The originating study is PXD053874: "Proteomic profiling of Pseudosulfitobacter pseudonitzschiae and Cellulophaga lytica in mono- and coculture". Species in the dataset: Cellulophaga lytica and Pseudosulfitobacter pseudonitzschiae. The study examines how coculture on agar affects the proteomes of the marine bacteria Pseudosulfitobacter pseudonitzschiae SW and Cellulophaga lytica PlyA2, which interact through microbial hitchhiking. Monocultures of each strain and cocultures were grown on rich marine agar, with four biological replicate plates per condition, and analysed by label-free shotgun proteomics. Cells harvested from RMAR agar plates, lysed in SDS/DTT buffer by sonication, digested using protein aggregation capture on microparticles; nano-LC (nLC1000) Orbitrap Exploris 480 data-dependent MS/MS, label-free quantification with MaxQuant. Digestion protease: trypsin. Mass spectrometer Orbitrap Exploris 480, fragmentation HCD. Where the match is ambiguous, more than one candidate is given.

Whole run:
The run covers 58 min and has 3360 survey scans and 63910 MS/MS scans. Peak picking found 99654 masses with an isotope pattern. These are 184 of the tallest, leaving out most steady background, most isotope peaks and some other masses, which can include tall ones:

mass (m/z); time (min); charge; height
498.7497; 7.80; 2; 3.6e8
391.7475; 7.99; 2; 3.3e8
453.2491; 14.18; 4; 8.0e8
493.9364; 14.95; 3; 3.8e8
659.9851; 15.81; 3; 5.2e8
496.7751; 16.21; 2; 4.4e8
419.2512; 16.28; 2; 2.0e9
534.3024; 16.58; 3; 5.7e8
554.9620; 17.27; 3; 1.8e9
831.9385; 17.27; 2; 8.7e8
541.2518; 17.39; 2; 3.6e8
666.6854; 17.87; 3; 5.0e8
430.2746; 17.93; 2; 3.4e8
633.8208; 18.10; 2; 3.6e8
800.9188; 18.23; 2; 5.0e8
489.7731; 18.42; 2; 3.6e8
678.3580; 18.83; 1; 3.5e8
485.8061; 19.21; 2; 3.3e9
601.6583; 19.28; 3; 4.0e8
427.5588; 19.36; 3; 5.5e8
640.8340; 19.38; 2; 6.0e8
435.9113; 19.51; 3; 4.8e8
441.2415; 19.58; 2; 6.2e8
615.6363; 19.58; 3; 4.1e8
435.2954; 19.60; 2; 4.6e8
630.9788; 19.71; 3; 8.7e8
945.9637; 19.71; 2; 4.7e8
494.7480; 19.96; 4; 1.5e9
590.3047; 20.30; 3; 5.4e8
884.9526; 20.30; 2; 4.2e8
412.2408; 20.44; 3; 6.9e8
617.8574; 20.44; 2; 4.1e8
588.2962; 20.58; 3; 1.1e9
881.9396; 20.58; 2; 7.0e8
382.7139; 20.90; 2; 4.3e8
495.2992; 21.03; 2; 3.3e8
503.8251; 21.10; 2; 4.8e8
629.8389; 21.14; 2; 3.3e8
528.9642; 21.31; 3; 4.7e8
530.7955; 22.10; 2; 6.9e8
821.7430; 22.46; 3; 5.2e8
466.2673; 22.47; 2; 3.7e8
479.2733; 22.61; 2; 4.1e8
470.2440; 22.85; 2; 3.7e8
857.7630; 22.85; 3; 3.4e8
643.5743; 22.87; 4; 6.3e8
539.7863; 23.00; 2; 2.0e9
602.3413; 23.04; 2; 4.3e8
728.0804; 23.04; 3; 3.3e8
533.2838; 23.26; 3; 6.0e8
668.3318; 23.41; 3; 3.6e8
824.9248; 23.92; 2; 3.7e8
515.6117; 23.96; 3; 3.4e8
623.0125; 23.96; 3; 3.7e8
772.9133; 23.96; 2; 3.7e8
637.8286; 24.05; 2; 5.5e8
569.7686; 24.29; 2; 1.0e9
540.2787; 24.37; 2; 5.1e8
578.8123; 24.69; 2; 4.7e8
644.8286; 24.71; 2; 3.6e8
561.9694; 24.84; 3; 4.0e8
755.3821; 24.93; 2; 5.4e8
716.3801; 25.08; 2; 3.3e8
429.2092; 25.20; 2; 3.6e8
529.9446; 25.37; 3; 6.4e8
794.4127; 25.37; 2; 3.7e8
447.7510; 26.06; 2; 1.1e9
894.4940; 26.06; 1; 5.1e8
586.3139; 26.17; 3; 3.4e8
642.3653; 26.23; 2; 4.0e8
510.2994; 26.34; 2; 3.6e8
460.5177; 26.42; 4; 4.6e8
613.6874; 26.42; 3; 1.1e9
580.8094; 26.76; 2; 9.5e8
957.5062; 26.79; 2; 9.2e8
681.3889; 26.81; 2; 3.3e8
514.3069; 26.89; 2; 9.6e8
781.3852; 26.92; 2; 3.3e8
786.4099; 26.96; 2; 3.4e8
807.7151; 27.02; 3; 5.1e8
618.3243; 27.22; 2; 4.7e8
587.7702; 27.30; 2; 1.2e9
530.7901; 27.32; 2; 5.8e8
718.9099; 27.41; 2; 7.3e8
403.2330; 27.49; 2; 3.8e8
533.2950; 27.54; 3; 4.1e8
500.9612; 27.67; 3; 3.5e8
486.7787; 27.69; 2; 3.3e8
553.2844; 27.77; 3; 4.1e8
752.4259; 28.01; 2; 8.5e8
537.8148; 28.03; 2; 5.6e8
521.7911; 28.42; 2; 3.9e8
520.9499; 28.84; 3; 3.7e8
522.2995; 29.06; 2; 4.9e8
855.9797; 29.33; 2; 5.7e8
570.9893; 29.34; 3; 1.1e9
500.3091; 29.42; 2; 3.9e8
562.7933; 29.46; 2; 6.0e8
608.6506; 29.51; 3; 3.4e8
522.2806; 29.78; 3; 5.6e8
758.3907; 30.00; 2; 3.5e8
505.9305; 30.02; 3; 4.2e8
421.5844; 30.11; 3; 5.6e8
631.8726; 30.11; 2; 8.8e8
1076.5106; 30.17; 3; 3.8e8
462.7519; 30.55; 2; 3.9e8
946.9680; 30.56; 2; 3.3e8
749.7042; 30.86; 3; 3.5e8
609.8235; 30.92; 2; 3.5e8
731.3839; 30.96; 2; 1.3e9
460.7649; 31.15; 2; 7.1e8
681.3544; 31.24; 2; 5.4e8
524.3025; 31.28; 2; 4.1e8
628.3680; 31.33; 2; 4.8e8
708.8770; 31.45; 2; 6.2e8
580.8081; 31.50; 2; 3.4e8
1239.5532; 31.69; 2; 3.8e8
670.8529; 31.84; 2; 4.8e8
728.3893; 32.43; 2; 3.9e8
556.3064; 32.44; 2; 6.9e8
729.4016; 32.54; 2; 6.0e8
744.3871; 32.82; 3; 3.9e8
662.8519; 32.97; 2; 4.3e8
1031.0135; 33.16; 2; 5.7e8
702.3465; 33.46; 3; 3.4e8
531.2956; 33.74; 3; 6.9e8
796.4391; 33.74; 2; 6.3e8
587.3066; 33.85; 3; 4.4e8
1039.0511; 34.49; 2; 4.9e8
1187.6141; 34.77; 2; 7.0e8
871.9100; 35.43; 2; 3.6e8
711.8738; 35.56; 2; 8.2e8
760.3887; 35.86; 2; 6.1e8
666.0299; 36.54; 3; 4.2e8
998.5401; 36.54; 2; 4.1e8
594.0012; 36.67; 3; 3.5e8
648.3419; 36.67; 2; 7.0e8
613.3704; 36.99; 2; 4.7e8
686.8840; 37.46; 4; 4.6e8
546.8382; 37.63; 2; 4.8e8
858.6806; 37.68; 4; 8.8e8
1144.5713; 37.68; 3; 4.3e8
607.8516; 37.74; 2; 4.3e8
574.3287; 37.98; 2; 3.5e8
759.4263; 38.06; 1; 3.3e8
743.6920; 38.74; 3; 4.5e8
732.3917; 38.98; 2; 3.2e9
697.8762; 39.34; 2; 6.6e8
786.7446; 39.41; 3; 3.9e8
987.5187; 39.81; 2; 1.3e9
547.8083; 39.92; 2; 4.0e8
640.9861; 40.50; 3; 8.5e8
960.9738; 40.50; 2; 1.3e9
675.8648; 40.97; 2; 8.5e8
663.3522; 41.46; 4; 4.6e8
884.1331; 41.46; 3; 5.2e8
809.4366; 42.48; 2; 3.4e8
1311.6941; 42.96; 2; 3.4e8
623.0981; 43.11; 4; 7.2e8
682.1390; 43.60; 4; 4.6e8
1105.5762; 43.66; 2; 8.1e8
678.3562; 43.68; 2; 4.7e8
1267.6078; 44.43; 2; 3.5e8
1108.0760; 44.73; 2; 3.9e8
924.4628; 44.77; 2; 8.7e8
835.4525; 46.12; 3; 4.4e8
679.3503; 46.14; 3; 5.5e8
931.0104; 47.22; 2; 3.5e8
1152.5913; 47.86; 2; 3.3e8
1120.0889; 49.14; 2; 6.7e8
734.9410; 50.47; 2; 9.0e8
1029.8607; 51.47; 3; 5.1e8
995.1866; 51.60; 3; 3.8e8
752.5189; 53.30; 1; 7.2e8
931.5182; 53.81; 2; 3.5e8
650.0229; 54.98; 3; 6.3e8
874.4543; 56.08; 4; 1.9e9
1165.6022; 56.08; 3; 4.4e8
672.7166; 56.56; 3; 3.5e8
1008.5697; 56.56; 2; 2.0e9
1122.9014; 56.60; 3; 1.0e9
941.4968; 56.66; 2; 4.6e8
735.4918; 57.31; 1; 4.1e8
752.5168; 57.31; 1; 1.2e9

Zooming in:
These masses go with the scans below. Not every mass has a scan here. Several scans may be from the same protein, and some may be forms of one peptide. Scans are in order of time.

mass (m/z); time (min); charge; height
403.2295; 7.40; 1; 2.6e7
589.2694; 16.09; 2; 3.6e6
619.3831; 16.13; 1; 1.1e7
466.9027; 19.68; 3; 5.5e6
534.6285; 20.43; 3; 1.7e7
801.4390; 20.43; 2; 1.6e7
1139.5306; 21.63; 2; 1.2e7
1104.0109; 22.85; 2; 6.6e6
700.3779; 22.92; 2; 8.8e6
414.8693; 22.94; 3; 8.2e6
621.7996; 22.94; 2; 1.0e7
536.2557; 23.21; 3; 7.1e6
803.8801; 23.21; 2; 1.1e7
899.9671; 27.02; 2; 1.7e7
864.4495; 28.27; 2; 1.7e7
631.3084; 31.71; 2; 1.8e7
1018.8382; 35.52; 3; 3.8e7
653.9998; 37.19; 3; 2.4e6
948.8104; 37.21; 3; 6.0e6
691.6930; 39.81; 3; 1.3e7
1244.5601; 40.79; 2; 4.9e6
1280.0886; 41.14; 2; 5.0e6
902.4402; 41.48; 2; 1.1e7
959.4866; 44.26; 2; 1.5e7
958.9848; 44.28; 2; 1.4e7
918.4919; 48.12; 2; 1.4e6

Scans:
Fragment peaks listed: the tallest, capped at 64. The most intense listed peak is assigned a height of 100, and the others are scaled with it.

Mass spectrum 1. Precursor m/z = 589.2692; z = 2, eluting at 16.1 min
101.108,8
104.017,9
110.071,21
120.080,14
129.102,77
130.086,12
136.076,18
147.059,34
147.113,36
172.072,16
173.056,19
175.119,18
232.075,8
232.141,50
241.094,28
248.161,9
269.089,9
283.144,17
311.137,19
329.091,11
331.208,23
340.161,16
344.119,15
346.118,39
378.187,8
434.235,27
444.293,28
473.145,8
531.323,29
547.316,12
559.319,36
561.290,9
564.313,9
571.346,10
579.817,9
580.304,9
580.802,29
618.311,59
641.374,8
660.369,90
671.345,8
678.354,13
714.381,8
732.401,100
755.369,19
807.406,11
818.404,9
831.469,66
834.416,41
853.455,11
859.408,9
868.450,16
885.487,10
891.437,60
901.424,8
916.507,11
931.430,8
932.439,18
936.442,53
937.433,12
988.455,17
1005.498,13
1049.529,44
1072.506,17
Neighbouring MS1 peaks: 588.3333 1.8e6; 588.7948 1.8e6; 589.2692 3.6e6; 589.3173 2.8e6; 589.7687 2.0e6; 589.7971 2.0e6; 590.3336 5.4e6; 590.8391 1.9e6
Annotated peaks: 175.119 is y1, 232.141 is y2, 331.208 is y3, 444.293 is y4, 559.319 is y5, 660.369 is y6, 834.416 is y7, 891.437 is y8, 173.056 is b2, 344.119 is b4, 988.455 is y9-NH3, 269.089 is b3-H2O, 346.118 is int(NGC[+71.0371])
Possible sequences:
* DGNGC[+71.0371]TDLVGR, 0.90
Protein: Two component regulator three Y domain-containing protein (Celly_0238, F0RH35)
Probable co-eluting peptide: KLEENGFNVK (2+, m/z 589.32): 147.113 is y1, 564.313 is y5, 678.354 is y6, 807.406 is y7, 818.404 is b7, 936.442 is y8, 1049.529 is y9

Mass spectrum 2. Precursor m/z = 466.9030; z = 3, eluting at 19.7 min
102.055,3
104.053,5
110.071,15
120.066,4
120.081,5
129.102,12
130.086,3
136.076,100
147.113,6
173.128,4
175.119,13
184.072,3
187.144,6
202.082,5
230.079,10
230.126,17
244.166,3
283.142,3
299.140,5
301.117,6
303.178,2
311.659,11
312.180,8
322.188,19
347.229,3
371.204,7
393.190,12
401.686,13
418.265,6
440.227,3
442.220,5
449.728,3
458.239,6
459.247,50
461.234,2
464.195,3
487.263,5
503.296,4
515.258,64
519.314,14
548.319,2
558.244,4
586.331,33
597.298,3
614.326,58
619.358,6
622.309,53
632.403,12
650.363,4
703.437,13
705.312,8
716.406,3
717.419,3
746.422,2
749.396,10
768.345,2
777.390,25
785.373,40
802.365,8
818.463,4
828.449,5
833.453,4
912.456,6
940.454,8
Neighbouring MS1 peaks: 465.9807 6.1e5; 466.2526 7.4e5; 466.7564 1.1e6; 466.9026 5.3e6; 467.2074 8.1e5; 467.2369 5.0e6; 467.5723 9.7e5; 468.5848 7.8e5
Annotated peaks: 175.119 is y1, 322.188 is y2, 459.247 is y3, 230.126 is y3++, 622.309 is y4, 311.659 is y4++, 785.373 is y5, 393.190 is y5++, 371.204 is b3, 458.239 is b4, 515.258 is b5, 614.326 is b6, 777.390 is b7, 940.454 is b8, 442.220 is y3-NH3, 768.345 is y5-NH3, 120.081 is b2-NH3++, 440.227 is b4-H2O, 597.298 is b6-NH3, 487.263 is a5, 586.331 is a6, 749.396 is a7, 912.456 is a8, 464.195 is int(YYH), 110.071 is immonium H, 136.076 is immonium Y
Possible sequences:
* RVDSGVYYHFR, 0.99
Protein: Two component regulator three Y domain-containing protein (Celly_0238, F0RH35)

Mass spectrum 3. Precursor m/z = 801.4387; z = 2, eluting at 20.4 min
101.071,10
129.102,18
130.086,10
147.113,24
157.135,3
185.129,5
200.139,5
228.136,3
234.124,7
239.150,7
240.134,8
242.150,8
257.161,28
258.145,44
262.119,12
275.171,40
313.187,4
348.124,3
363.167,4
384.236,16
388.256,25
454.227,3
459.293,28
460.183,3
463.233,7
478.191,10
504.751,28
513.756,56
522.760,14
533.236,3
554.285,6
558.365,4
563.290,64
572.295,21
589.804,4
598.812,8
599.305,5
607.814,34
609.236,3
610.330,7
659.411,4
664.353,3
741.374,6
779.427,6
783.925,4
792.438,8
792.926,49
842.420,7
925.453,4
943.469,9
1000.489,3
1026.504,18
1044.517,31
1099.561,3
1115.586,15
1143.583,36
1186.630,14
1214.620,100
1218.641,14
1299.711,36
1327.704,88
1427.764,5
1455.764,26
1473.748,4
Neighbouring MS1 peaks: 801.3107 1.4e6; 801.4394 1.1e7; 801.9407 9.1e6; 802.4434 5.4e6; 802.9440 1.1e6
Annotated peaks: 147.113 is y1, 275.171 is y2, 388.256 is y3, 459.293 is y4, 558.365 is y5, 659.411 is y6, 1218.641 is y11, 228.136 is b2, 384.236 is b3, 610.330 is b5, 741.374 is b6, 842.420 is b7, 943.469 is b8, 1044.517 is b9, 522.760 is b9++, 1143.583 is b10, 572.295 is b10++, 1214.620 is b11, 607.814 is b11++, 1327.704 is b12, 664.353 is b12++, 1455.764 is b13, 129.102 is y1-H2O, 130.086 is y1-NH3, 257.161 is y2-H2O, 258.145 is y2-NH3, 925.453 is b8-H2O, 463.233 is b8-H2O++, 1026.504 is b9-H2O, 513.756 is b9-H2O++, 563.290 is b10-H2O++, 598.812 is b11-H2O++, 599.305 is b11-NH3++, 200.139 is a2, 1115.586 is a10, 1186.630 is a11, 1299.711 is a12, 1427.764 is a13, 792.438 is prec-H2O++, 792.926 is prec-NH3++, 157.135 is int(AI-CO), 185.129 is int(AI), 242.150 is int(IQ), 313.187 is int(AIQ), 101.071 is immonium Q
Possible sequences:
* NIRPEMTTTVAIQK, 0.99
Protein: Two component regulator three Y domain-containing protein (Celly_0238, F0RH35)

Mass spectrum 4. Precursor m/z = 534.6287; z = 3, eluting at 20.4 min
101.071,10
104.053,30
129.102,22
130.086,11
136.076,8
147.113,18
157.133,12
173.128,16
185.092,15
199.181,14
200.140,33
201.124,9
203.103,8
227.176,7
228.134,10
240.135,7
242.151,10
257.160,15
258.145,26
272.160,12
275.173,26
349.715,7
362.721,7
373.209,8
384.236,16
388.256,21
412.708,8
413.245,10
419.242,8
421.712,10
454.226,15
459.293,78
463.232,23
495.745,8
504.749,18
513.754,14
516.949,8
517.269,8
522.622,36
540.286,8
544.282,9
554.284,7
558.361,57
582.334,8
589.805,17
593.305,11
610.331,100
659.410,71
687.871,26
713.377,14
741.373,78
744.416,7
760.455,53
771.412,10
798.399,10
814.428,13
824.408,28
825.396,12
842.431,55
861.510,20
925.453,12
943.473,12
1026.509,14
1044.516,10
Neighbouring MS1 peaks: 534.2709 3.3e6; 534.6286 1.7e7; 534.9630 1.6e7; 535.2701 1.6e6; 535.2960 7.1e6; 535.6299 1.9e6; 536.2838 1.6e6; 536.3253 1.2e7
The same neutral mass as scan 3, in a different charge state and at about the same time. The peaks in common include scan 3's b8, b9, y1, y2, y3, y4, y5 and y6.
Annotated peaks: 147.113 is y1, 275.173 is y2, 388.256 is y3, 459.293 is y4, 558.361 is y5, 659.410 is y6, 760.455 is y7, 861.510 is y8, 687.871 is y12++, 744.416 is y13++, 228.134 is b2, 384.236 is b3, 610.331 is b5, 741.373 is b6, 421.712 is b7++, 943.473 is b8, 1044.516 is b9, 129.102 is y1-H2O, 130.086 is y1-NH3, 257.160 is y2-H2O, 258.145 is y2-NH3, 593.305 is b5-NH3, 824.408 is b7-H2O, 825.396 is b7-NH3, 412.708 is b7-H2O++, 925.453 is b8-H2O, 463.232 is b8-H2O++, 1026.509 is b9-H2O, 513.754 is b9-H2O++, 200.140 is a2, 582.334 is a5, 713.377 is a6, 173.128 is int(TV-CO), 185.092 is int(TT-H2O), 201.124 is int(TV), 203.103 is int(TT), 242.151 is int(IQ), 272.160 is int(TVA), 373.209 is int(TTVA), 101.071 is immonium Q, 104.053 is immonium M
Possible sequences:
* NIRPEMTTTVAIQK, 0.99
Protein: Two component regulator three Y domain-containing protein (Celly_0238, F0RH35)

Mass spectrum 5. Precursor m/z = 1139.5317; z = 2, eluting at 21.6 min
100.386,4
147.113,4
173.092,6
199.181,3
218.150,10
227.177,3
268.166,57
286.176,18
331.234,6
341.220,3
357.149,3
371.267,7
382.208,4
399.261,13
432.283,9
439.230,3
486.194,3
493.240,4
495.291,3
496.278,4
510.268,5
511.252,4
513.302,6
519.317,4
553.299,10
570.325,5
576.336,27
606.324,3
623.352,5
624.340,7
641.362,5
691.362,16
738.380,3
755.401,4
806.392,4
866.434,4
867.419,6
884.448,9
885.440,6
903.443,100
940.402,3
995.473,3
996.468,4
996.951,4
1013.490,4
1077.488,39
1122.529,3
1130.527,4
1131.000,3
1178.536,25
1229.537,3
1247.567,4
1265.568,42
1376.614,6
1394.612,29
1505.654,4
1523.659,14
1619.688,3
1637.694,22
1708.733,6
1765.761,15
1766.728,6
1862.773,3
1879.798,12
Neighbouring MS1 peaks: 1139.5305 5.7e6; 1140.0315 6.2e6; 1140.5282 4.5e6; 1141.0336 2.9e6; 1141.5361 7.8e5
Annotated peaks: 147.113 is y1, 218.150 is y2, 331.234 is y3, 432.283 is y4, 519.317 is y5, 576.336 is y6, 691.362 is y7, 806.392 is y8, 903.443 is y9, 1077.488 is y10, 1178.536 is y11, 1265.568 is y12, 1394.612 is y13, 1523.659 is y14, 1637.694 is y15, 1708.733 is y16, 1765.761 is y17, 1879.798 is y18, 940.402 is y18++, 996.951 is y19++, 173.092 is b2, 286.176 is b3, 399.261 is b4, 513.302 is b5, 570.325 is b6, 641.362 is b7, 755.401 is b8, 884.448 is b9, 1013.490 is b10, 885.440 is y9-H2O, 1247.567 is y12-H2O, 1505.654 is y14-H2O, 1619.688 is y15-H2O, 1862.773 is y18-NH3, 268.166 is b3-H2O, 495.291 is b5-H2O, 496.278 is b5-NH3, 553.299 is b6-NH3, 623.352 is b7-H2O, 624.340 is b7-NH3, 738.380 is b8-NH3, 866.434 is b9-H2O, 867.419 is b9-NH3, 995.473 is b10-H2O, 996.468 is b10-NH3, 371.267 is a4, 1130.527 is prec-H2O++, 199.181 is int(II-CO), 227.177 is int(II), 341.220 is int(IIN), 357.149 is int(NGAN)
Possible sequences:
* ATIINGANEESTC[+71.0371]PDDGSTLAK, 0.90
Protein: Two component regulator three Y domain-containing protein (Celly_0238, F0RH35)

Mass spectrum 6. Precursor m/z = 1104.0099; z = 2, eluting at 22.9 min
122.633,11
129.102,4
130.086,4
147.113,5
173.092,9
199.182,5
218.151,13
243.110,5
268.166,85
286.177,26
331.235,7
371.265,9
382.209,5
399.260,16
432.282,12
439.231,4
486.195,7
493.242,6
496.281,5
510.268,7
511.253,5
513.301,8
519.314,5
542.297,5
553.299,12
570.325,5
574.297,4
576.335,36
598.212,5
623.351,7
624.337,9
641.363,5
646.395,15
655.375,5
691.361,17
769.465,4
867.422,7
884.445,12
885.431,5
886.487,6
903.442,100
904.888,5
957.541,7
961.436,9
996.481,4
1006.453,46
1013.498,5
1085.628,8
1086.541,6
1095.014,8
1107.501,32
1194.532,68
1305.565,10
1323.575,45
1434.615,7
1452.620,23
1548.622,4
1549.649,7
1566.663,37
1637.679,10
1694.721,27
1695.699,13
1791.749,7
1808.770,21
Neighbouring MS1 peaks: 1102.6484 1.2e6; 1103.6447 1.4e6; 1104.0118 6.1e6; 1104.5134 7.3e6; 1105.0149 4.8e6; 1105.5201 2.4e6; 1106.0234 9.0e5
Relative to scan 5, this peptide measures about 71.04 Da lighter. Shared peaks include that scan's y1, y2, y3, y4, y5, y6, y7 and y9. Moved by the same mass: that scan's b7 to 570.325 (b6 here).
Annotated peaks: 147.113 is y1, 218.151 is y2, 331.235 is y3, 432.282 is y4, 519.314 is y5, 576.335 is y6, 691.361 is y7, 903.442 is y9, 570.325 is b6, 129.102 is y1-H2O, 130.086 is y1-NH3, 885.431 is y9-H2O, 553.299 is b6-NH3, 1095.014 is prec-H2O++, 243.110 is int(NGA), 268.166 is int(TLA-H2O), 286.177 is int(TLA)
Possible sequences:
* TIINGANEESTC[+71.0371]PDDGSTLAK, 0.80
* TIINAGNEESTC[+71.0371]PDDGSTLAK, 0.10
Protein: Two component regulator three Y domain-containing protein (Celly_0238, F0RH35), if the peptide is right

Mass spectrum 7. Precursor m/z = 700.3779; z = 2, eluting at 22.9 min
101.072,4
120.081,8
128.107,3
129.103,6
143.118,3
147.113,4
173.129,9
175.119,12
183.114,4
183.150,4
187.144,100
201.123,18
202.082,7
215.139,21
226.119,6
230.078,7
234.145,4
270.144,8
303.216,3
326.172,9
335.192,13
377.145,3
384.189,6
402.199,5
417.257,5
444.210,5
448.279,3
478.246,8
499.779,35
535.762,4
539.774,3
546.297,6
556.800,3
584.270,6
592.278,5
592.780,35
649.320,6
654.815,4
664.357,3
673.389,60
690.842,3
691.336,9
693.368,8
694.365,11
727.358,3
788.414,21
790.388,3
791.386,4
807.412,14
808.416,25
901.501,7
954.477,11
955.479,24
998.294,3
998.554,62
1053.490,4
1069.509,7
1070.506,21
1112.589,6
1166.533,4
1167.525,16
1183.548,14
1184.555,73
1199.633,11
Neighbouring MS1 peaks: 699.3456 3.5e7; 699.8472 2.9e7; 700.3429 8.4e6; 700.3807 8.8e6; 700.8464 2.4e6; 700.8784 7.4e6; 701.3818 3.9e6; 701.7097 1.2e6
Annotated peaks: 147.113 is y1, 234.145 is y2, 335.192 is y3, 448.279 is y4, 673.389 is y6, 788.414 is y7, 901.501 is y8, 998.554 is y9, 499.779 is y9++, 1112.589 is y10, 556.800 is y10++, 1199.633 is y11, 201.123 is b2, 402.199 is b4, 727.358 is b7, 129.103 is y1-H2O, 183.114 is b2-H2O, 270.144 is b3-H2O, 384.189 is b4-H2O, 173.129 is a2, 326.172 is int(PLD), 101.072 is immonium Q
Possible sequences:
* VTSNPLDPQITSK, 0.99
Protein: Two component regulator three Y domain-containing protein (Celly_0238, F0RH35)
Probable co-eluting peptide: TINDFNFENKR (2+, m/z 699.35): 175.119 is y1, 215.139 is b2, 303.216 is y2, 417.257 is y3, 444.210 is b4, 546.297 is y4, 693.368 is y5, 807.412 is y6, 954.477 is y7, 1069.509 is y8, 1183.548 is y9

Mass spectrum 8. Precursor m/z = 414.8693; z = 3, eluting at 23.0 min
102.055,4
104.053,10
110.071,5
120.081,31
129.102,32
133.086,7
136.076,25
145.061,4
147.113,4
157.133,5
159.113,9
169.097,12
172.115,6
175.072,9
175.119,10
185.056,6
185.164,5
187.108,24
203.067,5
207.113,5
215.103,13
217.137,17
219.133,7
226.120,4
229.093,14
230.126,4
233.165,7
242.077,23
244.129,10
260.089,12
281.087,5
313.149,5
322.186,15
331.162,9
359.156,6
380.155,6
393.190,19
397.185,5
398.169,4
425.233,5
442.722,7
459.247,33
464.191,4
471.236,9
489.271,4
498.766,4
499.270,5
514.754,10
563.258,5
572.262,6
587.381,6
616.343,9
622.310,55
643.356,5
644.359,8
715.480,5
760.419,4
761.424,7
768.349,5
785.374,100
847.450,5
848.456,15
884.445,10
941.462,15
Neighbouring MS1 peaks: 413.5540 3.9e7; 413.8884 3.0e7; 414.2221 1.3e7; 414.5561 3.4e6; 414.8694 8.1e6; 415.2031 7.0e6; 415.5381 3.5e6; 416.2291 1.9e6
Compared with scan 2, this peptide measures about 156.10 Da lighter. The peaks in common include that scan's y1, y2, y3, y3++, y4, y5 and y5++. Moved by the same mass: scan 2's b3 to 215.103 (b2 here), b5 to 359.156 (b4 here).
Annotated peaks: 175.119 is y1, 322.186 is y2, 459.247 is y3, 230.126 is y3++, 622.310 is y4, 785.374 is y5, 393.190 is y5++, 884.445 is y6, 442.722 is y6++, 941.462 is y7, 471.236 is y7++, 514.754 is y8++, 572.262 is y9++, 215.103 is b2, 359.156 is b4, 768.349 is y5-NH3, 563.258 is y9-H2O++, 187.108 is a2, 331.162 is a4, 145.061 is int(SG), 175.072 is int(DS-CO), 185.056 is int(DS-H2O), 203.067 is int(DS), 226.120 is int(SGV-H2O), 242.077 is int(DSG-H2O), 244.129 is int(SGV), 260.089 is int(DSG), 464.191 is int(YYH), 110.071 is immonium H, 120.081 is immonium F, 136.076 is immonium Y
Possible sequences:
* VDSGVYYHFR, 0.99
Protein: Two component regulator three Y domain-containing protein (Celly_0238, F0RH35)

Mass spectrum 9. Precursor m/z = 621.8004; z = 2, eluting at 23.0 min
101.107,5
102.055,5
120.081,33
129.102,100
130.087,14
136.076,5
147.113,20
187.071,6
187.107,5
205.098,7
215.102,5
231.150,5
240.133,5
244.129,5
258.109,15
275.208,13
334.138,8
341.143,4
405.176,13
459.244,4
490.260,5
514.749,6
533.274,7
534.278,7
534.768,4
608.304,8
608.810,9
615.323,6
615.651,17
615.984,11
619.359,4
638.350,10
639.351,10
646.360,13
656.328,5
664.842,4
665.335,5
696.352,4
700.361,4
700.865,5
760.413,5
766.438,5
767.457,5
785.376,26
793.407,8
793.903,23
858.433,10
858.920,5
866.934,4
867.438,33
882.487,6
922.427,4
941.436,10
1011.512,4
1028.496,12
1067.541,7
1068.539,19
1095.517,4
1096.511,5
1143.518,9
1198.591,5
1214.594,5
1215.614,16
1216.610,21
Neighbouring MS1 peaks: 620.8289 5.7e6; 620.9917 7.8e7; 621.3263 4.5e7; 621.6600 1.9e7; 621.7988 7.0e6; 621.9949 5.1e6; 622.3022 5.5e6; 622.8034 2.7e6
Same neutral mass as scan 8, in a different charge state and at about the same time. The peaks in common include scan 8's b2, y3, y5 and y8++.
Annotated peaks: 459.244 is y3, 785.376 is y5, 1028.496 is y8, 514.749 is y8++, 1143.518 is y9, 215.102 is b2, 341.143 is b4-H2O, 187.107 is a2, 120.081 is immonium F, 136.076 is immonium Y
Possible sequences:
* VDSGVYYHFR, 0.90
Protein: Two component regulator three Y domain-containing protein (Celly_0238, F0RH35)

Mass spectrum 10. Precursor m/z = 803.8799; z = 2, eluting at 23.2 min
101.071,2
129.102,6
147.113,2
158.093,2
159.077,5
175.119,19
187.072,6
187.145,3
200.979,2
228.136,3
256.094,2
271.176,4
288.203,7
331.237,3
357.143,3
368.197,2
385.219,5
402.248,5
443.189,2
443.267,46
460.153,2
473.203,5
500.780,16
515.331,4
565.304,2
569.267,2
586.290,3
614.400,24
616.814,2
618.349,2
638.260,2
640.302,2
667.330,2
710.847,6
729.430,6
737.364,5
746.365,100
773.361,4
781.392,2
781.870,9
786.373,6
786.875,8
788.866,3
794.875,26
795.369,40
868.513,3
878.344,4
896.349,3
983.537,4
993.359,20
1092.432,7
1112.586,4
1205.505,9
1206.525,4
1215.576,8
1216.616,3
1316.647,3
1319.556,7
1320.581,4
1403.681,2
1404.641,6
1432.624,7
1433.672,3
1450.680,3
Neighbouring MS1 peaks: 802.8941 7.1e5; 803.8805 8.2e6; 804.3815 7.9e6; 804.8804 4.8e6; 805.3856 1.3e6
Annotated peaks: 175.119 is y1, 288.203 is y2, 402.248 is y3, 515.331 is y4, 614.400 is y5, 729.430 is y6, 443.267 is y7++, 500.780 is y8++, 565.304 is y9++, 667.330 is y11++, 710.847 is y12++, 746.365 is y13++, 187.072 is b2, 993.359 is b9, 1092.432 is b10, 1205.505 is b11, 1319.556 is b12, 158.093 is y1-NH3, 271.176 is y2-NH3, 385.219 is y3-NH3, 983.537 is y8-NH3, 1215.576 is y10-NH3, 737.364 is y13-H2O++, 256.094 is b3-H2O, 357.143 is b4-H2O, 460.153 is b5-H2O, 159.077 is a2, 794.875 is prec-H2O++, 795.369 is prec-NH3++, 228.136 is int(IN)
Possible sequences:
* DASTCEDRDVINLR, 0.90
Protein: Two component regulator three Y domain-containing protein (Celly_0238, F0RH35)

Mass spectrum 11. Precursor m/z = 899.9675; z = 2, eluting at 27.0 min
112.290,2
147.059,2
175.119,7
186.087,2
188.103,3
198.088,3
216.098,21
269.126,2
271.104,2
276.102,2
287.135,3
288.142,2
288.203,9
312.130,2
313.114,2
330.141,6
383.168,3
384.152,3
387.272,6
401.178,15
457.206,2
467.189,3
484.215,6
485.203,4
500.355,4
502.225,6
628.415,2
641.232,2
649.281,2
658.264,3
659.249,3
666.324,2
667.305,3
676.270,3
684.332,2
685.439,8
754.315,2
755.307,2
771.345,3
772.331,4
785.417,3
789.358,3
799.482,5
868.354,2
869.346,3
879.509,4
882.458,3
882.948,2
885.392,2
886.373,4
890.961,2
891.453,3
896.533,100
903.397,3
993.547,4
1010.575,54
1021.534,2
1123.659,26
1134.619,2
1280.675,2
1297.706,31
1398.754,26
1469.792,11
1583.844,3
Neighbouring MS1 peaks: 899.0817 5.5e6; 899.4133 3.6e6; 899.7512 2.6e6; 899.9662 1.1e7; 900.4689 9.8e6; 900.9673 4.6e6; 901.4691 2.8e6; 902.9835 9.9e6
Annotated peaks: 175.119 is y1, 288.203 is y2, 387.272 is y3, 500.355 is y4, 628.415 is y5, 685.439 is y6, 799.482 is y7, 896.533 is y8, 1010.575 is y9, 1123.659 is y10, 1297.706 is y11, 1398.754 is y12, 1469.792 is y13, 1583.844 is y14, 216.098 is b2, 330.141 is b3, 401.178 is b4, 502.225 is b5, 676.270 is b6, 789.358 is b7, 903.397 is b8, 879.509 is y8-NH3, 993.547 is y9-NH3, 1280.675 is y11-NH3, 198.088 is b2-H2O, 312.130 is b3-H2O, 313.114 is b3-NH3, 383.168 is b4-H2O, 384.152 is b4-NH3, 484.215 is b5-H2O, 485.203 is b5-NH3, 658.264 is b6-H2O, 659.249 is b6-NH3, 771.345 is b7-H2O, 772.331 is b7-NH3, 885.392 is b8-H2O, 886.373 is b8-NH3, 188.103 is a2, 890.961 is prec-H2O++, 891.453 is prec-NH3++, 186.087 is int(NA), 269.126 is int(PNG), 276.102 is int(TC[+71.0371]), 287.135 is int(TNA)
Possible sequences:
* NTNATC[+71.0371]LNPNGQLVLR, 0.90
Protein: Two component regulator three Y domain-containing protein (Celly_0238, F0RH35)

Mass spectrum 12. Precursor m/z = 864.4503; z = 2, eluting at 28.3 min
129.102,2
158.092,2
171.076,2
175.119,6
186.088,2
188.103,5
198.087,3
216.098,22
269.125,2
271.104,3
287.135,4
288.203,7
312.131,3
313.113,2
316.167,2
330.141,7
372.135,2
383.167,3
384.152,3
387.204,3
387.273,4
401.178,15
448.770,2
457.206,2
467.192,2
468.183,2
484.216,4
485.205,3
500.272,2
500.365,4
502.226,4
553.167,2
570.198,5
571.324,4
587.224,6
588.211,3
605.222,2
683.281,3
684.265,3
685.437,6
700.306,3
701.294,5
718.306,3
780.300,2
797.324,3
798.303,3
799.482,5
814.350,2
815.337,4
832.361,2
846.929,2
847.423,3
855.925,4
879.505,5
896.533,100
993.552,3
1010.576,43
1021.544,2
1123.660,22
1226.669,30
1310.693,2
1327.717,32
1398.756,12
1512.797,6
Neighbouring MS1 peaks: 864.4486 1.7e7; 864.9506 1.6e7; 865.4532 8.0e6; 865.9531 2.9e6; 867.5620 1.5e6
Compared with scan 11, this peptide measures about 71.03 Da lighter. Shared peaks include scan 11's y1, y2, y3, y6, y7, y8, y9 and y10. Shifted by that mass: scan 11's b8 to 832.361, y11 to 1226.669, y12 to 1327.717, y13 to 1398.756, y14 to 1512.797.
Annotated peaks: 175.119 is y1, 288.203 is y2, 387.273 is y3, 685.437 is y6, 799.482 is y7, 896.533 is y8, 448.770 is y8++, 1010.576 is y9, 1123.660 is y10, 1226.669 is y11, 1327.717 is y12, 1398.756 is y13, 1512.797 is y14, 216.098 is b2, 330.141 is b3, 401.178 is b4, 502.226 is b5, 832.361 is b8, 158.092 is y1-NH3, 879.505 is y8-NH3, 993.552 is y9-NH3, 1310.693 is y12-NH3, 198.087 is b2-H2O, 312.131 is b3-H2O, 313.113 is b3-NH3, 383.167 is b4-H2O, 384.152 is b4-NH3, 484.216 is b5-H2O, 587.224 is b6-H2O, 588.211 is b6-NH3, 700.306 is b7-H2O, 701.294 is b7-NH3, 814.350 is b8-H2O, 815.337 is b8-NH3, 188.103 is a2, 186.088 is int(NA), 269.125 is int(PNG), 287.135 is int(TNA)
Possible sequences:
* NTNATCLNPNGQLVLR, 0.90
Protein: Two component regulator three Y domain-containing protein (Celly_0238, F0RH35)

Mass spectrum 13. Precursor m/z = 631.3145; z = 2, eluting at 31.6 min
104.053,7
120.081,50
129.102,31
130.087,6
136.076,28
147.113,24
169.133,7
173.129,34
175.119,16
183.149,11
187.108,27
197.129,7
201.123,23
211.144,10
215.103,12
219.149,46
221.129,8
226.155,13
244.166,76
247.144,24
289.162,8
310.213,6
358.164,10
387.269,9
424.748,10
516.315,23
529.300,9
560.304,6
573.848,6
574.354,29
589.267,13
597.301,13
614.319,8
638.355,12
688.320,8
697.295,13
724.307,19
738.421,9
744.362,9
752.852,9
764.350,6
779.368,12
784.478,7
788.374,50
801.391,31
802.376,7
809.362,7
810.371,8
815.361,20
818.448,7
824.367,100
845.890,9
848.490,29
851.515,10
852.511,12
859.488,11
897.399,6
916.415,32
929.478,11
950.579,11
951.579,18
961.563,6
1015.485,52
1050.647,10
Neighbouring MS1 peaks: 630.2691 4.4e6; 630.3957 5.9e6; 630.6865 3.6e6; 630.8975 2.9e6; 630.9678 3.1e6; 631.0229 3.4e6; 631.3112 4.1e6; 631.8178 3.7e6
Annotated peaks: 175.119 is y1, 597.301 is y5, 744.362 is y6, 801.391 is y7, 916.415 is y8, 1015.485 is y9, 247.144 is b2, 219.149 is a2, 120.081 is immonium F, 136.076 is immonium Y
Possible sequences:
* FVVDGFASTYR, 0.99
Protein: Two component regulator three Y domain-containing protein (Celly_0238, F0RH35)

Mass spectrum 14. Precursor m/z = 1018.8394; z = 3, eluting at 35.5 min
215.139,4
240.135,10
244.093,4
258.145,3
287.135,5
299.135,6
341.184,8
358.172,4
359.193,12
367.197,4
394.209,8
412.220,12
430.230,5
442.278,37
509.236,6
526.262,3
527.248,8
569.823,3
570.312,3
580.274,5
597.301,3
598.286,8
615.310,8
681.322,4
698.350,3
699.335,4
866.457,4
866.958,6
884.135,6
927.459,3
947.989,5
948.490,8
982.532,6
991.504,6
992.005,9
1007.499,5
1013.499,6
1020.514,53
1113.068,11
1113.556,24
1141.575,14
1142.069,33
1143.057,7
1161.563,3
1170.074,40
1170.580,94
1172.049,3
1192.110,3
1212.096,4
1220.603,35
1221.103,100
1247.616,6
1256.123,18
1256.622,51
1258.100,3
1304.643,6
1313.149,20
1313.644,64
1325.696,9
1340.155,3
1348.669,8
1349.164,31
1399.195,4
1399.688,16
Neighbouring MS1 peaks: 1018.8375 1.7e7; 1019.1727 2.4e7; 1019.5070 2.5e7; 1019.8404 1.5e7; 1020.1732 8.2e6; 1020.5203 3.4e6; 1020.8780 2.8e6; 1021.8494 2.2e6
Annotated peaks: 442.278 is y4, 982.532 is y10, 569.823 is y11++, 866.457 is y16++, 947.989 is y17++, 991.504 is y18++, 1113.068 is y20++, 1141.575 is y21++, 1170.074 is y22++, 1220.603 is y23++, 1256.123 is y24++, 1313.149 is y25++, 1348.669 is y26++, 1399.195 is y27++, 258.145 is b3, 359.193 is b4, 430.230 is b5, 615.310 is b7, 1161.563 is y22-NH3++, 1212.096 is y23-NH3++, 1247.616 is y24-NH3++, 1304.643 is y25-NH3++, 1340.155 is y26-NH3++, 240.135 is b3-H2O, 341.184 is b4-H2O, 412.220 is b5-H2O, 526.262 is b6-H2O, 527.248 is b6-NH3, 597.301 is b7-H2O, 598.286 is b7-NH3, 698.350 is b8-H2O, 699.335 is b8-NH3, 287.135 is int(TAN), 358.172 is int(TANA), 866.958 is y16++ isotope, 948.490 is y17++ isotope, 992.005 is y18++ isotope, 1142.069 is y21++ isotope, 1170.580 is y22++ isotope, 1256.622 is y24++ isotope
Possible sequences:
* GSITANATGGWGSYSYTLERPGALSDIGPR, 0.90
Protein: Two component regulator three Y domain-containing protein (Celly_0238, F0RH35)

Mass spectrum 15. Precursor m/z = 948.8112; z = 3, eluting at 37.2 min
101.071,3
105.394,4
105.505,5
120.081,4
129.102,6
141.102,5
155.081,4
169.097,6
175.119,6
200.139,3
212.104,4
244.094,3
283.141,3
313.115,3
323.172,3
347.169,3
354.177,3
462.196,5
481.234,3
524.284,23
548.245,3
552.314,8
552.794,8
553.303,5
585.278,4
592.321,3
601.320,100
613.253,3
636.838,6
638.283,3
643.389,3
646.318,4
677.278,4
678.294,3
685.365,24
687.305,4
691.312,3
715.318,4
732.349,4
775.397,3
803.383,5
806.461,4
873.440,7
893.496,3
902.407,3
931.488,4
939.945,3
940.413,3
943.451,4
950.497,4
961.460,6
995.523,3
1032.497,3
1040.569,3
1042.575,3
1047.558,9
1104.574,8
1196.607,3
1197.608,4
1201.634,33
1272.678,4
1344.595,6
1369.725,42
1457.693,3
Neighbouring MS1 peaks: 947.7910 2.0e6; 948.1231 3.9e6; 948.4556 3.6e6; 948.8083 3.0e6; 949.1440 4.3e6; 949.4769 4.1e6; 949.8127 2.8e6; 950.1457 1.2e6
Annotated peaks: 175.119 is y1, 643.389 is y5, 1047.558 is y9, 524.284 is y9++, 1104.574 is y10, 552.794 is y10++, 1201.634 is y11, 601.320 is y11++, 1272.678 is y12, 636.838 is y12++, 1369.725 is y13, 685.365 is y13++, 585.278 is b6, 732.349 is b7, 803.383 is b8, 961.460 is b10, 1032.497 is b11, 592.321 is y11-H2O++, 715.318 is b7-NH3, 943.451 is b10-H2O, 1344.595 is b14-H2O, 1457.693 is b15-H2O, 141.102 is int(PA-CO), 155.081 is int(PG), 169.097 is int(PA), 212.104 is int(GPG), 244.094 is int(NE), 323.172 is int(PAPG), 646.318 is int(PGSYQI), 101.071 is immonium Q, 120.081 is immonium F
Possible sequences:
* VNGGAWFAGTANESIPAPGPGSYQIQVR, 0.99
Protein: Two component regulator three Y domain-containing protein (Celly_0238, F0RH35)

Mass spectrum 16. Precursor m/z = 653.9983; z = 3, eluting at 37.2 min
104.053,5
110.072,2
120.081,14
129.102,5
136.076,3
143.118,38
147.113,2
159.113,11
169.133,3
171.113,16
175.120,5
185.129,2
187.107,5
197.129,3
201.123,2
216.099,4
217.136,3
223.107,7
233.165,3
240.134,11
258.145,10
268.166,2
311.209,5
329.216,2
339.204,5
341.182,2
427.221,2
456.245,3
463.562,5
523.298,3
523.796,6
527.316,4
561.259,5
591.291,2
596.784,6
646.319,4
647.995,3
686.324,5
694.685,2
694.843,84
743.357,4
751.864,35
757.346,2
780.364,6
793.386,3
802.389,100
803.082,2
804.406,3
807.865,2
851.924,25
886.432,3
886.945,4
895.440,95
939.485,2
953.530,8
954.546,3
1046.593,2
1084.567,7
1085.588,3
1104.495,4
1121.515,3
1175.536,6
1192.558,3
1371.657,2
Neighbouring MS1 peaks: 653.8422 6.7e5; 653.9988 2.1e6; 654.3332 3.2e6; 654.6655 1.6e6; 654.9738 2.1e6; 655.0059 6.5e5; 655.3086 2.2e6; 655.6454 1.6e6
Annotated peaks: 175.120 is y1, 804.406 is y5, 1121.515 is y8, 561.259 is y8++, 1192.558 is y9, 596.784 is y9++, 646.319 is y10++, 694.843 is y11++, 751.864 is y12++, 802.389 is y13++, 851.924 is y14++, 895.440 is y15++, 171.113 is b2, 258.145 is b3, 1104.495 is y8-NH3, 1175.536 is y9-NH3, 1371.657 is y11-NH3, 686.324 is y11-NH3++, 743.357 is y12-NH3++, 793.386 is y13-H2O++, 886.432 is y15-H2O++, 240.134 is b3-H2O, 339.204 is b4-H2O, 143.118 is a2, 647.995 is prec-H2O+++, 159.113 is int(SV-CO), 169.133 is int(PV-CO), 187.107 is int(SV), 197.129 is int(PV), 201.123 is int(LS), 216.099 is int(TN), 268.166 is int(PVA), 104.053 is immonium M, 120.081 is immonium F, 136.076 is immonium Y
Possible sequences:
* GLSVTNPVAGMEYFYRR, 0.99
Protein: Two component regulator three Y domain-containing protein (Celly_0238, F0RH35)

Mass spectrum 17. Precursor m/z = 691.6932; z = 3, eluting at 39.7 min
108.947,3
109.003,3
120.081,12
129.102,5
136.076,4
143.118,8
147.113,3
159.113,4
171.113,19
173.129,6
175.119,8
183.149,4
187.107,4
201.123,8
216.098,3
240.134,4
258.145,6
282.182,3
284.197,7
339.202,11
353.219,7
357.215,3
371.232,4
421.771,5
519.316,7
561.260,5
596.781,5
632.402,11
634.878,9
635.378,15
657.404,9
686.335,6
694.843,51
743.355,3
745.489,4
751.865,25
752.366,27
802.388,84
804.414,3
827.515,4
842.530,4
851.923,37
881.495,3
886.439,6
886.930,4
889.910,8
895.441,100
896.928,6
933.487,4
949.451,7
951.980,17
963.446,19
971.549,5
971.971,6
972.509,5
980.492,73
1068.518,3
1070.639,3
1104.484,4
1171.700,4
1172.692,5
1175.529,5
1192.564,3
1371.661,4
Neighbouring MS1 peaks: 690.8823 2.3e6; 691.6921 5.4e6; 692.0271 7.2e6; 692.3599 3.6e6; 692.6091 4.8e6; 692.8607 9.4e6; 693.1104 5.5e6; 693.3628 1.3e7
Against scan 16, this peptide measures about 113.08 Da heavier. Recurring here: that scan's y8++, y9, y9++, y11++, y12++, y13++, y14++ and y15++. Shifted by that mass: scan 16's b2 to 284.197 (b3 here), b3 to 371.232 (b4 here).
Annotated peaks: 175.119 is y1, 804.414 is y5, 561.260 is y8++, 1192.564 is y9, 596.781 is y9++, 694.843 is y11++, 751.865 is y12++, 802.388 is y13++, 851.923 is y14++, 895.441 is y15++, 951.980 is y16++, 980.492 is y17++, 171.113 is b2, 284.197 is b3, 371.232 is b4, 1104.484 is y8-NH3, 1175.529 is y9-NH3, 1371.661 is y11-NH3, 686.335 is y11-NH3++, 743.355 is y12-NH3++, 886.439 is y15-H2O++, 886.930 is y15-NH3++, 971.971 is y17-NH3++, 353.219 is b4-H2O, 143.118 is a2, 159.113 is int(SV-CO), 173.129 is int(LS-CO), 187.107 is int(SV), 201.123 is int(LS), 216.098 is int(TN), 240.134 is int(GLS-H2O), 258.145 is int(GLS), 357.215 is int(GLSV), 120.081 is immonium F, 136.076 is immonium Y, 752.366 is y12++ isotope
Possible sequences:
* IGLSVTNPVAGMEYFYRR, 0.99
Protein: Two component regulator three Y domain-containing protein (Celly_0238, F0RH35)

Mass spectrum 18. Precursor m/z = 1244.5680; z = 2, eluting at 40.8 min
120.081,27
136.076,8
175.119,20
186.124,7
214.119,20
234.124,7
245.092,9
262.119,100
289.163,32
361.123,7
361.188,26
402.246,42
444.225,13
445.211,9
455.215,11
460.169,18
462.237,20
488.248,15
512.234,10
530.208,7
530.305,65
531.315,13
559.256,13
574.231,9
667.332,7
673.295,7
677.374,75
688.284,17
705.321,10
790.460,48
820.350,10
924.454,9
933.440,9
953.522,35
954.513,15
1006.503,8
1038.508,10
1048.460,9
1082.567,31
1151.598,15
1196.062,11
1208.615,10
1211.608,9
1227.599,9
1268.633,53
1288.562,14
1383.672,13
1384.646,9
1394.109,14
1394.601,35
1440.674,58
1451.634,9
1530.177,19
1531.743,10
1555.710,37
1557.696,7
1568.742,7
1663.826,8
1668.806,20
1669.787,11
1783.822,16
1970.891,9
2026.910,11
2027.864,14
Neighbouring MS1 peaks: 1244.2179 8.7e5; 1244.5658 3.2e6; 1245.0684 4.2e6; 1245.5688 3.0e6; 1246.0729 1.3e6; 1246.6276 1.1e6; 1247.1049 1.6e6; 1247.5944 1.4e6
Annotated peaks: 175.119 is y1, 289.163 is y2, 402.246 is y3, 530.305 is y4, 677.374 is y5, 790.460 is y6, 953.522 is y7, 1082.567 is y8, 1211.608 is y9, 1268.633 is y10, 1383.672 is y11, 1440.674 is y12, 1555.710 is y13, 1668.806 is y14, 1783.822 is y15, 2026.910 is y18, 262.119 is b2, 361.188 is b3, 462.237 is b4, 705.321 is b7, 820.350 is b8, 933.440 is b9, 1048.460 is b10, 245.092 is b2-NH3, 444.225 is b4-H2O, 445.211 is b4-NH3, 559.256 is b6-NH3, 234.124 is a2, 186.124 is int(NV-CO), 214.119 is int(NV), 120.081 is immonium F, 136.076 is immonium Y
Possible sequences:
* FNVTGGEDLDGDGEEYLFQLNR, 0.99
Protein: Two component regulator three Y domain-containing protein (Celly_0238, F0RH35)

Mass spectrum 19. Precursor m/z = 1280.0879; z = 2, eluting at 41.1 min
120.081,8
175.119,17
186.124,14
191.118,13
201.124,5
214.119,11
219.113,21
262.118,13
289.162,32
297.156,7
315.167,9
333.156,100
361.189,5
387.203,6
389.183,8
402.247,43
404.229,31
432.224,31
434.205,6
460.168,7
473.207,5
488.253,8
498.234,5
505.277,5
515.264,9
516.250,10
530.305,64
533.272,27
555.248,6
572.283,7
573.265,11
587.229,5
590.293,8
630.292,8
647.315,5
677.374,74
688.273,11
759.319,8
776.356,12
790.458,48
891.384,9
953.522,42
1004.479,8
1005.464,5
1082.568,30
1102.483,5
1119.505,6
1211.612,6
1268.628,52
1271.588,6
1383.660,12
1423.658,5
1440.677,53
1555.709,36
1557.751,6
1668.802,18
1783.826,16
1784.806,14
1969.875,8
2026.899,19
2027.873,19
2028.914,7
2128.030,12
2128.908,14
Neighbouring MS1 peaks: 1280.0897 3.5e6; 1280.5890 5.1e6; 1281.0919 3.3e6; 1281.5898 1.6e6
Compared with scan 18, the neutral mass is about 71.04 Da heavier. Recurring here: that scan's y9, y10, y11, y12, y13, y14, y15 and y18. Moved by the same mass: that scan's b2 to 333.156 (b3 here), b3 to 432.224 (b4 here), b4 to 533.272 (b5 here), b7 to 776.356 (b8 here), b8 to 891.384 (b9 here).
Annotated peaks: 175.119 is y1, 289.162 is y2, 402.247 is y3, 530.305 is y4, 677.374 is y5, 790.458 is y6, 953.522 is y7, 1082.568 is y8, 1211.612 is y9, 1268.628 is y10, 1383.660 is y11, 1440.677 is y12, 1555.709 is y13, 1668.802 is y14, 1783.826 is y15, 1969.875 is y17, 2026.899 is y18, 219.113 is b2, 333.156 is b3, 432.224 is b4, 533.272 is b5, 590.293 is b6, 647.315 is b7, 776.356 is b8, 891.384 is b9, 1004.479 is b10, 1119.505 is b11, 1423.658 is y12-NH3, 515.264 is b5-H2O, 516.250 is b5-NH3, 572.283 is b6-H2O, 573.265 is b6-NH3, 630.292 is b7-NH3, 191.118 is a2, 404.229 is a4, 505.277 is a5, 186.124 is int(NV-CO), 201.124 is int(VT), 214.119 is int(NV), 262.118 is int(FN), 297.156 is int(NVT-H2O), 315.167 is int(NVT), 361.189 is int(FNV), 120.081 is immonium F
Possible sequences:
* AFNVTGGEDLDGDGEEYLFQLNR, 0.99
Protein: Two component regulator three Y domain-containing protein (Celly_0238, F0RH35)

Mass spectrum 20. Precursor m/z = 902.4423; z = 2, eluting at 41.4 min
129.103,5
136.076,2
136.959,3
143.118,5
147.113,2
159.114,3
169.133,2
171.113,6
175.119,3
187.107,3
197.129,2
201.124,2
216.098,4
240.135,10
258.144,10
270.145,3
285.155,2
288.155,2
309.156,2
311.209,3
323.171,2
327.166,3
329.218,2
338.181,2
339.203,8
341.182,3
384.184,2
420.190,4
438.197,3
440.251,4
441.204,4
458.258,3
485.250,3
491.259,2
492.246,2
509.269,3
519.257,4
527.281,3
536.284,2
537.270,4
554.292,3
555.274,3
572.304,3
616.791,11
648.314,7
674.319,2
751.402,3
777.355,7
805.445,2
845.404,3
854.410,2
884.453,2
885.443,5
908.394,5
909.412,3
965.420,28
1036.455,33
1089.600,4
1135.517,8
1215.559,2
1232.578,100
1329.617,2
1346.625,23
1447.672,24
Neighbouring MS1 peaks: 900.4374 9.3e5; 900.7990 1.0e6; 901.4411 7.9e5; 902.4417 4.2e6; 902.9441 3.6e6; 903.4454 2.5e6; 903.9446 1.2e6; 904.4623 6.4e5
Relative to scan 16, this peptide measures about 156.10 Da lighter. Shared peaks include scan 16's b2, b3 and y1. Shifted by that mass, divided by the ion's charge: scan 16's y5 to 648.314 (y4 here), y8 to 965.420 (y7 here), y9 to 1036.455 (y8 here), y11++ to 616.791 (y10++ here).
Annotated peaks: 175.119 is y1, 338.181 is y2, 485.250 is y3, 648.314 is y4, 777.355 is y5, 908.394 is y6, 965.420 is y7, 1036.455 is y8, 1135.517 is y9, 1232.578 is y10, 616.791 is y10++, 1346.625 is y11, 1447.672 is y12, 171.113 is b2, 258.144 is b3, 458.258 is b5, 572.304 is b6, 1215.559 is y10-NH3, 240.135 is b3-H2O, 339.203 is b4-H2O, 440.251 is b5-H2O, 554.292 is b6-H2O, 555.274 is b6-NH3, 751.402 is b8-NH3, 143.118 is a2, 159.114 is int(SV-CO), 169.133 is int(PV-CO), 187.107 is int(SV), 197.129 is int(PV), 201.124 is int(LS), 216.098 is int(TN), 270.145 is int(SVT-H2O), 288.155 is int(SVT), 136.076 is immonium Y
Possible sequences:
* GLSVTNPVAGMEYFYR, 0.99
Protein: Two component regulator three Y domain-containing protein (Celly_0238, F0RH35)

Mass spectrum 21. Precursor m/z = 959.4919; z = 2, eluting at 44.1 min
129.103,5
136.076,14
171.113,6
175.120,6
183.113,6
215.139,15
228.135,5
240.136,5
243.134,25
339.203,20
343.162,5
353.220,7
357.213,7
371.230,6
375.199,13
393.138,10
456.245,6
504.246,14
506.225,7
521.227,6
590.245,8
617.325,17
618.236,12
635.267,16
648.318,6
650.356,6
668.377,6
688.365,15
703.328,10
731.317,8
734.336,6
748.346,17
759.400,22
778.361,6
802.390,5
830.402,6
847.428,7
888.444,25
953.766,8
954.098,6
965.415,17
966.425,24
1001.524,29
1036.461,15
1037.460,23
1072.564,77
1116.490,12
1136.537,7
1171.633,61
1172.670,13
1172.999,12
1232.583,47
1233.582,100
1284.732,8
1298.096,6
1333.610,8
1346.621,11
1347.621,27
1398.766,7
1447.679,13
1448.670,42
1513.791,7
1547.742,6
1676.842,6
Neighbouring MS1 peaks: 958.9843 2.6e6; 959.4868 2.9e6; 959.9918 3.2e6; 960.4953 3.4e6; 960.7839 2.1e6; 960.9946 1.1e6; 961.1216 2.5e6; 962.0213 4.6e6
Annotated peaks: 175.120 is y1, 648.318 is y4, 965.415 is y7, 1036.461 is y8, 1232.583 is y10, 1346.621 is y11, 1447.679 is y12, 171.113 is b2, 371.230 is b4, 353.220 is b4-H2O, 136.076 is immonium Y, 966.425 is y7 isotope, 1037.460 is y8 isotope, 1233.582 is y10 isotope, 1347.621 is y11 isotope
Possible sequences:
* IGLSVTNPVAGMEYFYR via the M+1 peak, 0.80
* IGLSVTN(+0.98)PVAGMEYFYR, 0.10
Protein: Two component regulator three Y domain-containing protein (Celly_0238, F0RH35)

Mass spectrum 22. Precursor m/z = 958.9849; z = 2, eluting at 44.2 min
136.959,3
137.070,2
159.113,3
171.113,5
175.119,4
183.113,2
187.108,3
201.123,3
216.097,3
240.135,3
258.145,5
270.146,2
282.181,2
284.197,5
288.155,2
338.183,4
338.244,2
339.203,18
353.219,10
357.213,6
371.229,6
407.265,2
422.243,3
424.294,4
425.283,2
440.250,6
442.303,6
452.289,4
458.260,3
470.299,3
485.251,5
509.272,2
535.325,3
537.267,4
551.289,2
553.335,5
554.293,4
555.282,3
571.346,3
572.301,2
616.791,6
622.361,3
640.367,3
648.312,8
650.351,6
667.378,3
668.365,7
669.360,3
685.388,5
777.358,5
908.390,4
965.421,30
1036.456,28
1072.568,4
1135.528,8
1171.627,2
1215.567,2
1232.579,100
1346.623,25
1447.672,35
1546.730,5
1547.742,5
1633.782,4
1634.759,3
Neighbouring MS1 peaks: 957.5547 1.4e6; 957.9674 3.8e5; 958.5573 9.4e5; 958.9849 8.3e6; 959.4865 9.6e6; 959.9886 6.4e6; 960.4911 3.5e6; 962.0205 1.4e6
Compared with scan 20, the neutral mass is about 113.09 Da heavier. The peaks in common include scan 20's y6, y7, y8, y9, y10, y10++, y11 and y12. Shifted by that mass: that scan's b2 to 284.197 (b3 here), b3 to 371.229 (b4 here), b5 to 571.346 (b6 here), b6 to 685.388 (b7 here).
Annotated peaks: 175.119 is y1, 338.183 is y2, 485.251 is y3, 648.312 is y4, 777.358 is y5, 908.390 is y6, 965.421 is y7, 1036.456 is y8, 1135.528 is y9, 1232.579 is y10, 616.791 is y10++, 1346.623 is y11, 1447.672 is y12, 1546.730 is y13, 1633.782 is y14, 171.113 is b2, 284.197 is b3, 371.229 is b4, 470.299 is b5, 571.346 is b6, 685.388 is b7, 353.219 is b4-H2O, 452.289 is b5-H2O, 553.335 is b6-H2O, 667.378 is b7-H2O, 668.365 is b7-NH3, 442.303 is a5, 159.113 is int(SV-CO), 183.113 is int(LS-H2O), 187.108 is int(SV), 201.123 is int(LS), 216.097 is int(TN), 240.135 is int(GLS-H2O), 258.145 is int(GLS), 270.146 is int(SVT-H2O), 288.155 is int(SVT), 357.213 is int(GLSV), 1547.742 is y13 isotope
Possible sequences:
* IGLSVTNPVAGMEYFYR, 0.99
Protein: Two component regulator three Y domain-containing protein (Celly_0238, F0RH35)

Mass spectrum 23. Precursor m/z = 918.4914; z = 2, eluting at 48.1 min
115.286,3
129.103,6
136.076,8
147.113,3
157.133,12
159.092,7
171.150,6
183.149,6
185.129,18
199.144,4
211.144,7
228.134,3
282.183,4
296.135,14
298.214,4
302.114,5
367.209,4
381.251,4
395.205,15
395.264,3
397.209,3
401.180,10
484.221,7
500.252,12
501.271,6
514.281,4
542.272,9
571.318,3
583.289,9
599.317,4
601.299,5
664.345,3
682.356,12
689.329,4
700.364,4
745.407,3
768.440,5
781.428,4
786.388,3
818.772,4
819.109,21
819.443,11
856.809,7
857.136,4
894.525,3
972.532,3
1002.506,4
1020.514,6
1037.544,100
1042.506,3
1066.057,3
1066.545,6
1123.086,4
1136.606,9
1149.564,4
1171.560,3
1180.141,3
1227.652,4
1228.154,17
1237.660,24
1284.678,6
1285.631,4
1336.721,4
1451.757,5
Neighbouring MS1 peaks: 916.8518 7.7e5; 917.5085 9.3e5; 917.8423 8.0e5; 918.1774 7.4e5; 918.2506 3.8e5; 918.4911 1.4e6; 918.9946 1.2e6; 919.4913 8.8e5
Annotated peaks: 768.440 is y6, 1037.544 is y9, 1136.606 is y10, 1237.660 is y11, 1336.721 is y12, 1451.757 is y13, 199.144 is b2, 500.252 is b4, 599.317 is b5, 700.364 is b6, 1020.514 is y9-NH3, 367.209 is b3-H2O, 682.356 is b6-H2O, 781.428 is b7-H2O, 171.150 is a2, 302.114 is int(WD), 401.180 is int(VWD), 136.076 is immonium Y, 159.092 is immonium W
Possible sequences:
* VVWDVTVPGDYIFAVR, 0.90
Protein: Two component regulator three Y domain-containing protein (Celly_0238, F0RH35)

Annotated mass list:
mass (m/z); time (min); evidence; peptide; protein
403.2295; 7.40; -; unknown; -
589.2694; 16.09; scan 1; DGNGC[+71.0371]TDLVGR; Two component regulator three Y domain-containing protein (F0RH35)
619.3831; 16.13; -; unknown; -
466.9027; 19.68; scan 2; RVDSGVYYHFR; Two component regulator three Y domain-containing protein (F0RH35)
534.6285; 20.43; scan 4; NIRPEMTTTVAIQK; Two component regulator three Y domain-containing protein (F0RH35)
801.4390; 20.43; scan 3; NIRPEMTTTVAIQK; Two component regulator three Y domain-containing protein (F0RH35)
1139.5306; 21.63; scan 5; ATIINGANEESTC[+71.0371]PDDGSTLAK; Two component regulator three Y domain-containing protein (F0RH35)
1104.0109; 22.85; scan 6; TIINGANEESTC[+71.0371]PDDGSTLAK (uncertain); Two component regulator three Y domain-containing protein (F0RH35), if the peptide is right
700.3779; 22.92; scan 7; VTSNPLDPQITSK; Two component regulator three Y domain-containing protein (F0RH35)
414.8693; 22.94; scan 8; VDSGVYYHFR; Two component regulator three Y domain-containing protein (F0RH35)
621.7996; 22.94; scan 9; VDSGVYYHFR; Two component regulator three Y domain-containing protein (F0RH35)
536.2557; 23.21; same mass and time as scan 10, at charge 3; DASTCEDRDVINLR; Two component regulator three Y domain-containing protein (F0RH35)
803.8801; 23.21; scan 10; DASTCEDRDVINLR; Two component regulator three Y domain-containing protein (F0RH35)
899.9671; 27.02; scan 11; NTNATC[+71.0371]LNPNGQLVLR; Two component regulator three Y domain-containing protein (F0RH35)
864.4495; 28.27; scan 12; NTNATCLNPNGQLVLR; Two component regulator three Y domain-containing protein (F0RH35)
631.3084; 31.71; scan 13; FVVDGFASTYR; Two component regulator three Y domain-containing protein (F0RH35)
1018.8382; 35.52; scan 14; GSITANATGGWGSYSYTLERPGALSDIGPR; Two component regulator three Y domain-containing protein (F0RH35)
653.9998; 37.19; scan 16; GLSVTNPVAGMEYFYRR; Two component regulator three Y domain-containing protein (F0RH35)
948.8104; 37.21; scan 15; VNGGAWFAGTANESIPAPGPGSYQIQVR; Two component regulator three Y domain-containing protein (F0RH35)
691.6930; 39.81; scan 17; IGLSVTNPVAGMEYFYRR; Two component regulator three Y domain-containing protein (F0RH35)
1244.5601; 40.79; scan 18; FNVTGGEDLDGDGEEYLFQLNR; Two component regulator three Y domain-containing protein (F0RH35)
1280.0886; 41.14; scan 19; AFNVTGGEDLDGDGEEYLFQLNR; Two component regulator three Y domain-containing protein (F0RH35)
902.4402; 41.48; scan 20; GLSVTNPVAGMEYFYR; Two component regulator three Y domain-containing protein (F0RH35)
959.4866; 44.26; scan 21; IGLSVTNPVAGMEYFYR via the M+1 peak (uncertain); Two component regulator three Y domain-containing protein (F0RH35)
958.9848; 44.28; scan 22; IGLSVTNPVAGMEYFYR; Two component regulator three Y domain-containing protein (F0RH35)
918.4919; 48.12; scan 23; VVWDVTVPGDYIFAVR; Two component regulator three Y domain-containing protein (F0RH35)

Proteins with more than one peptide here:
- Scans 1, 2, 3, 4, 5, 7, 8, 9, 10, 11, 12, 13, 14, 15, 16, 17, 18, 19, 20, 21, 22 and 23: 18 peptides of Two component regulator three Y domain-containing protein (Celly_0238, F0RH35). These scans cover residues 86-107, 181-204, 715-725, 795-824, 898-950, 1185-1198, 1391-1406, 1879-1894, 2128-2150 and 2220-2237 of its 2807 residues. Scan 6 may belong here too.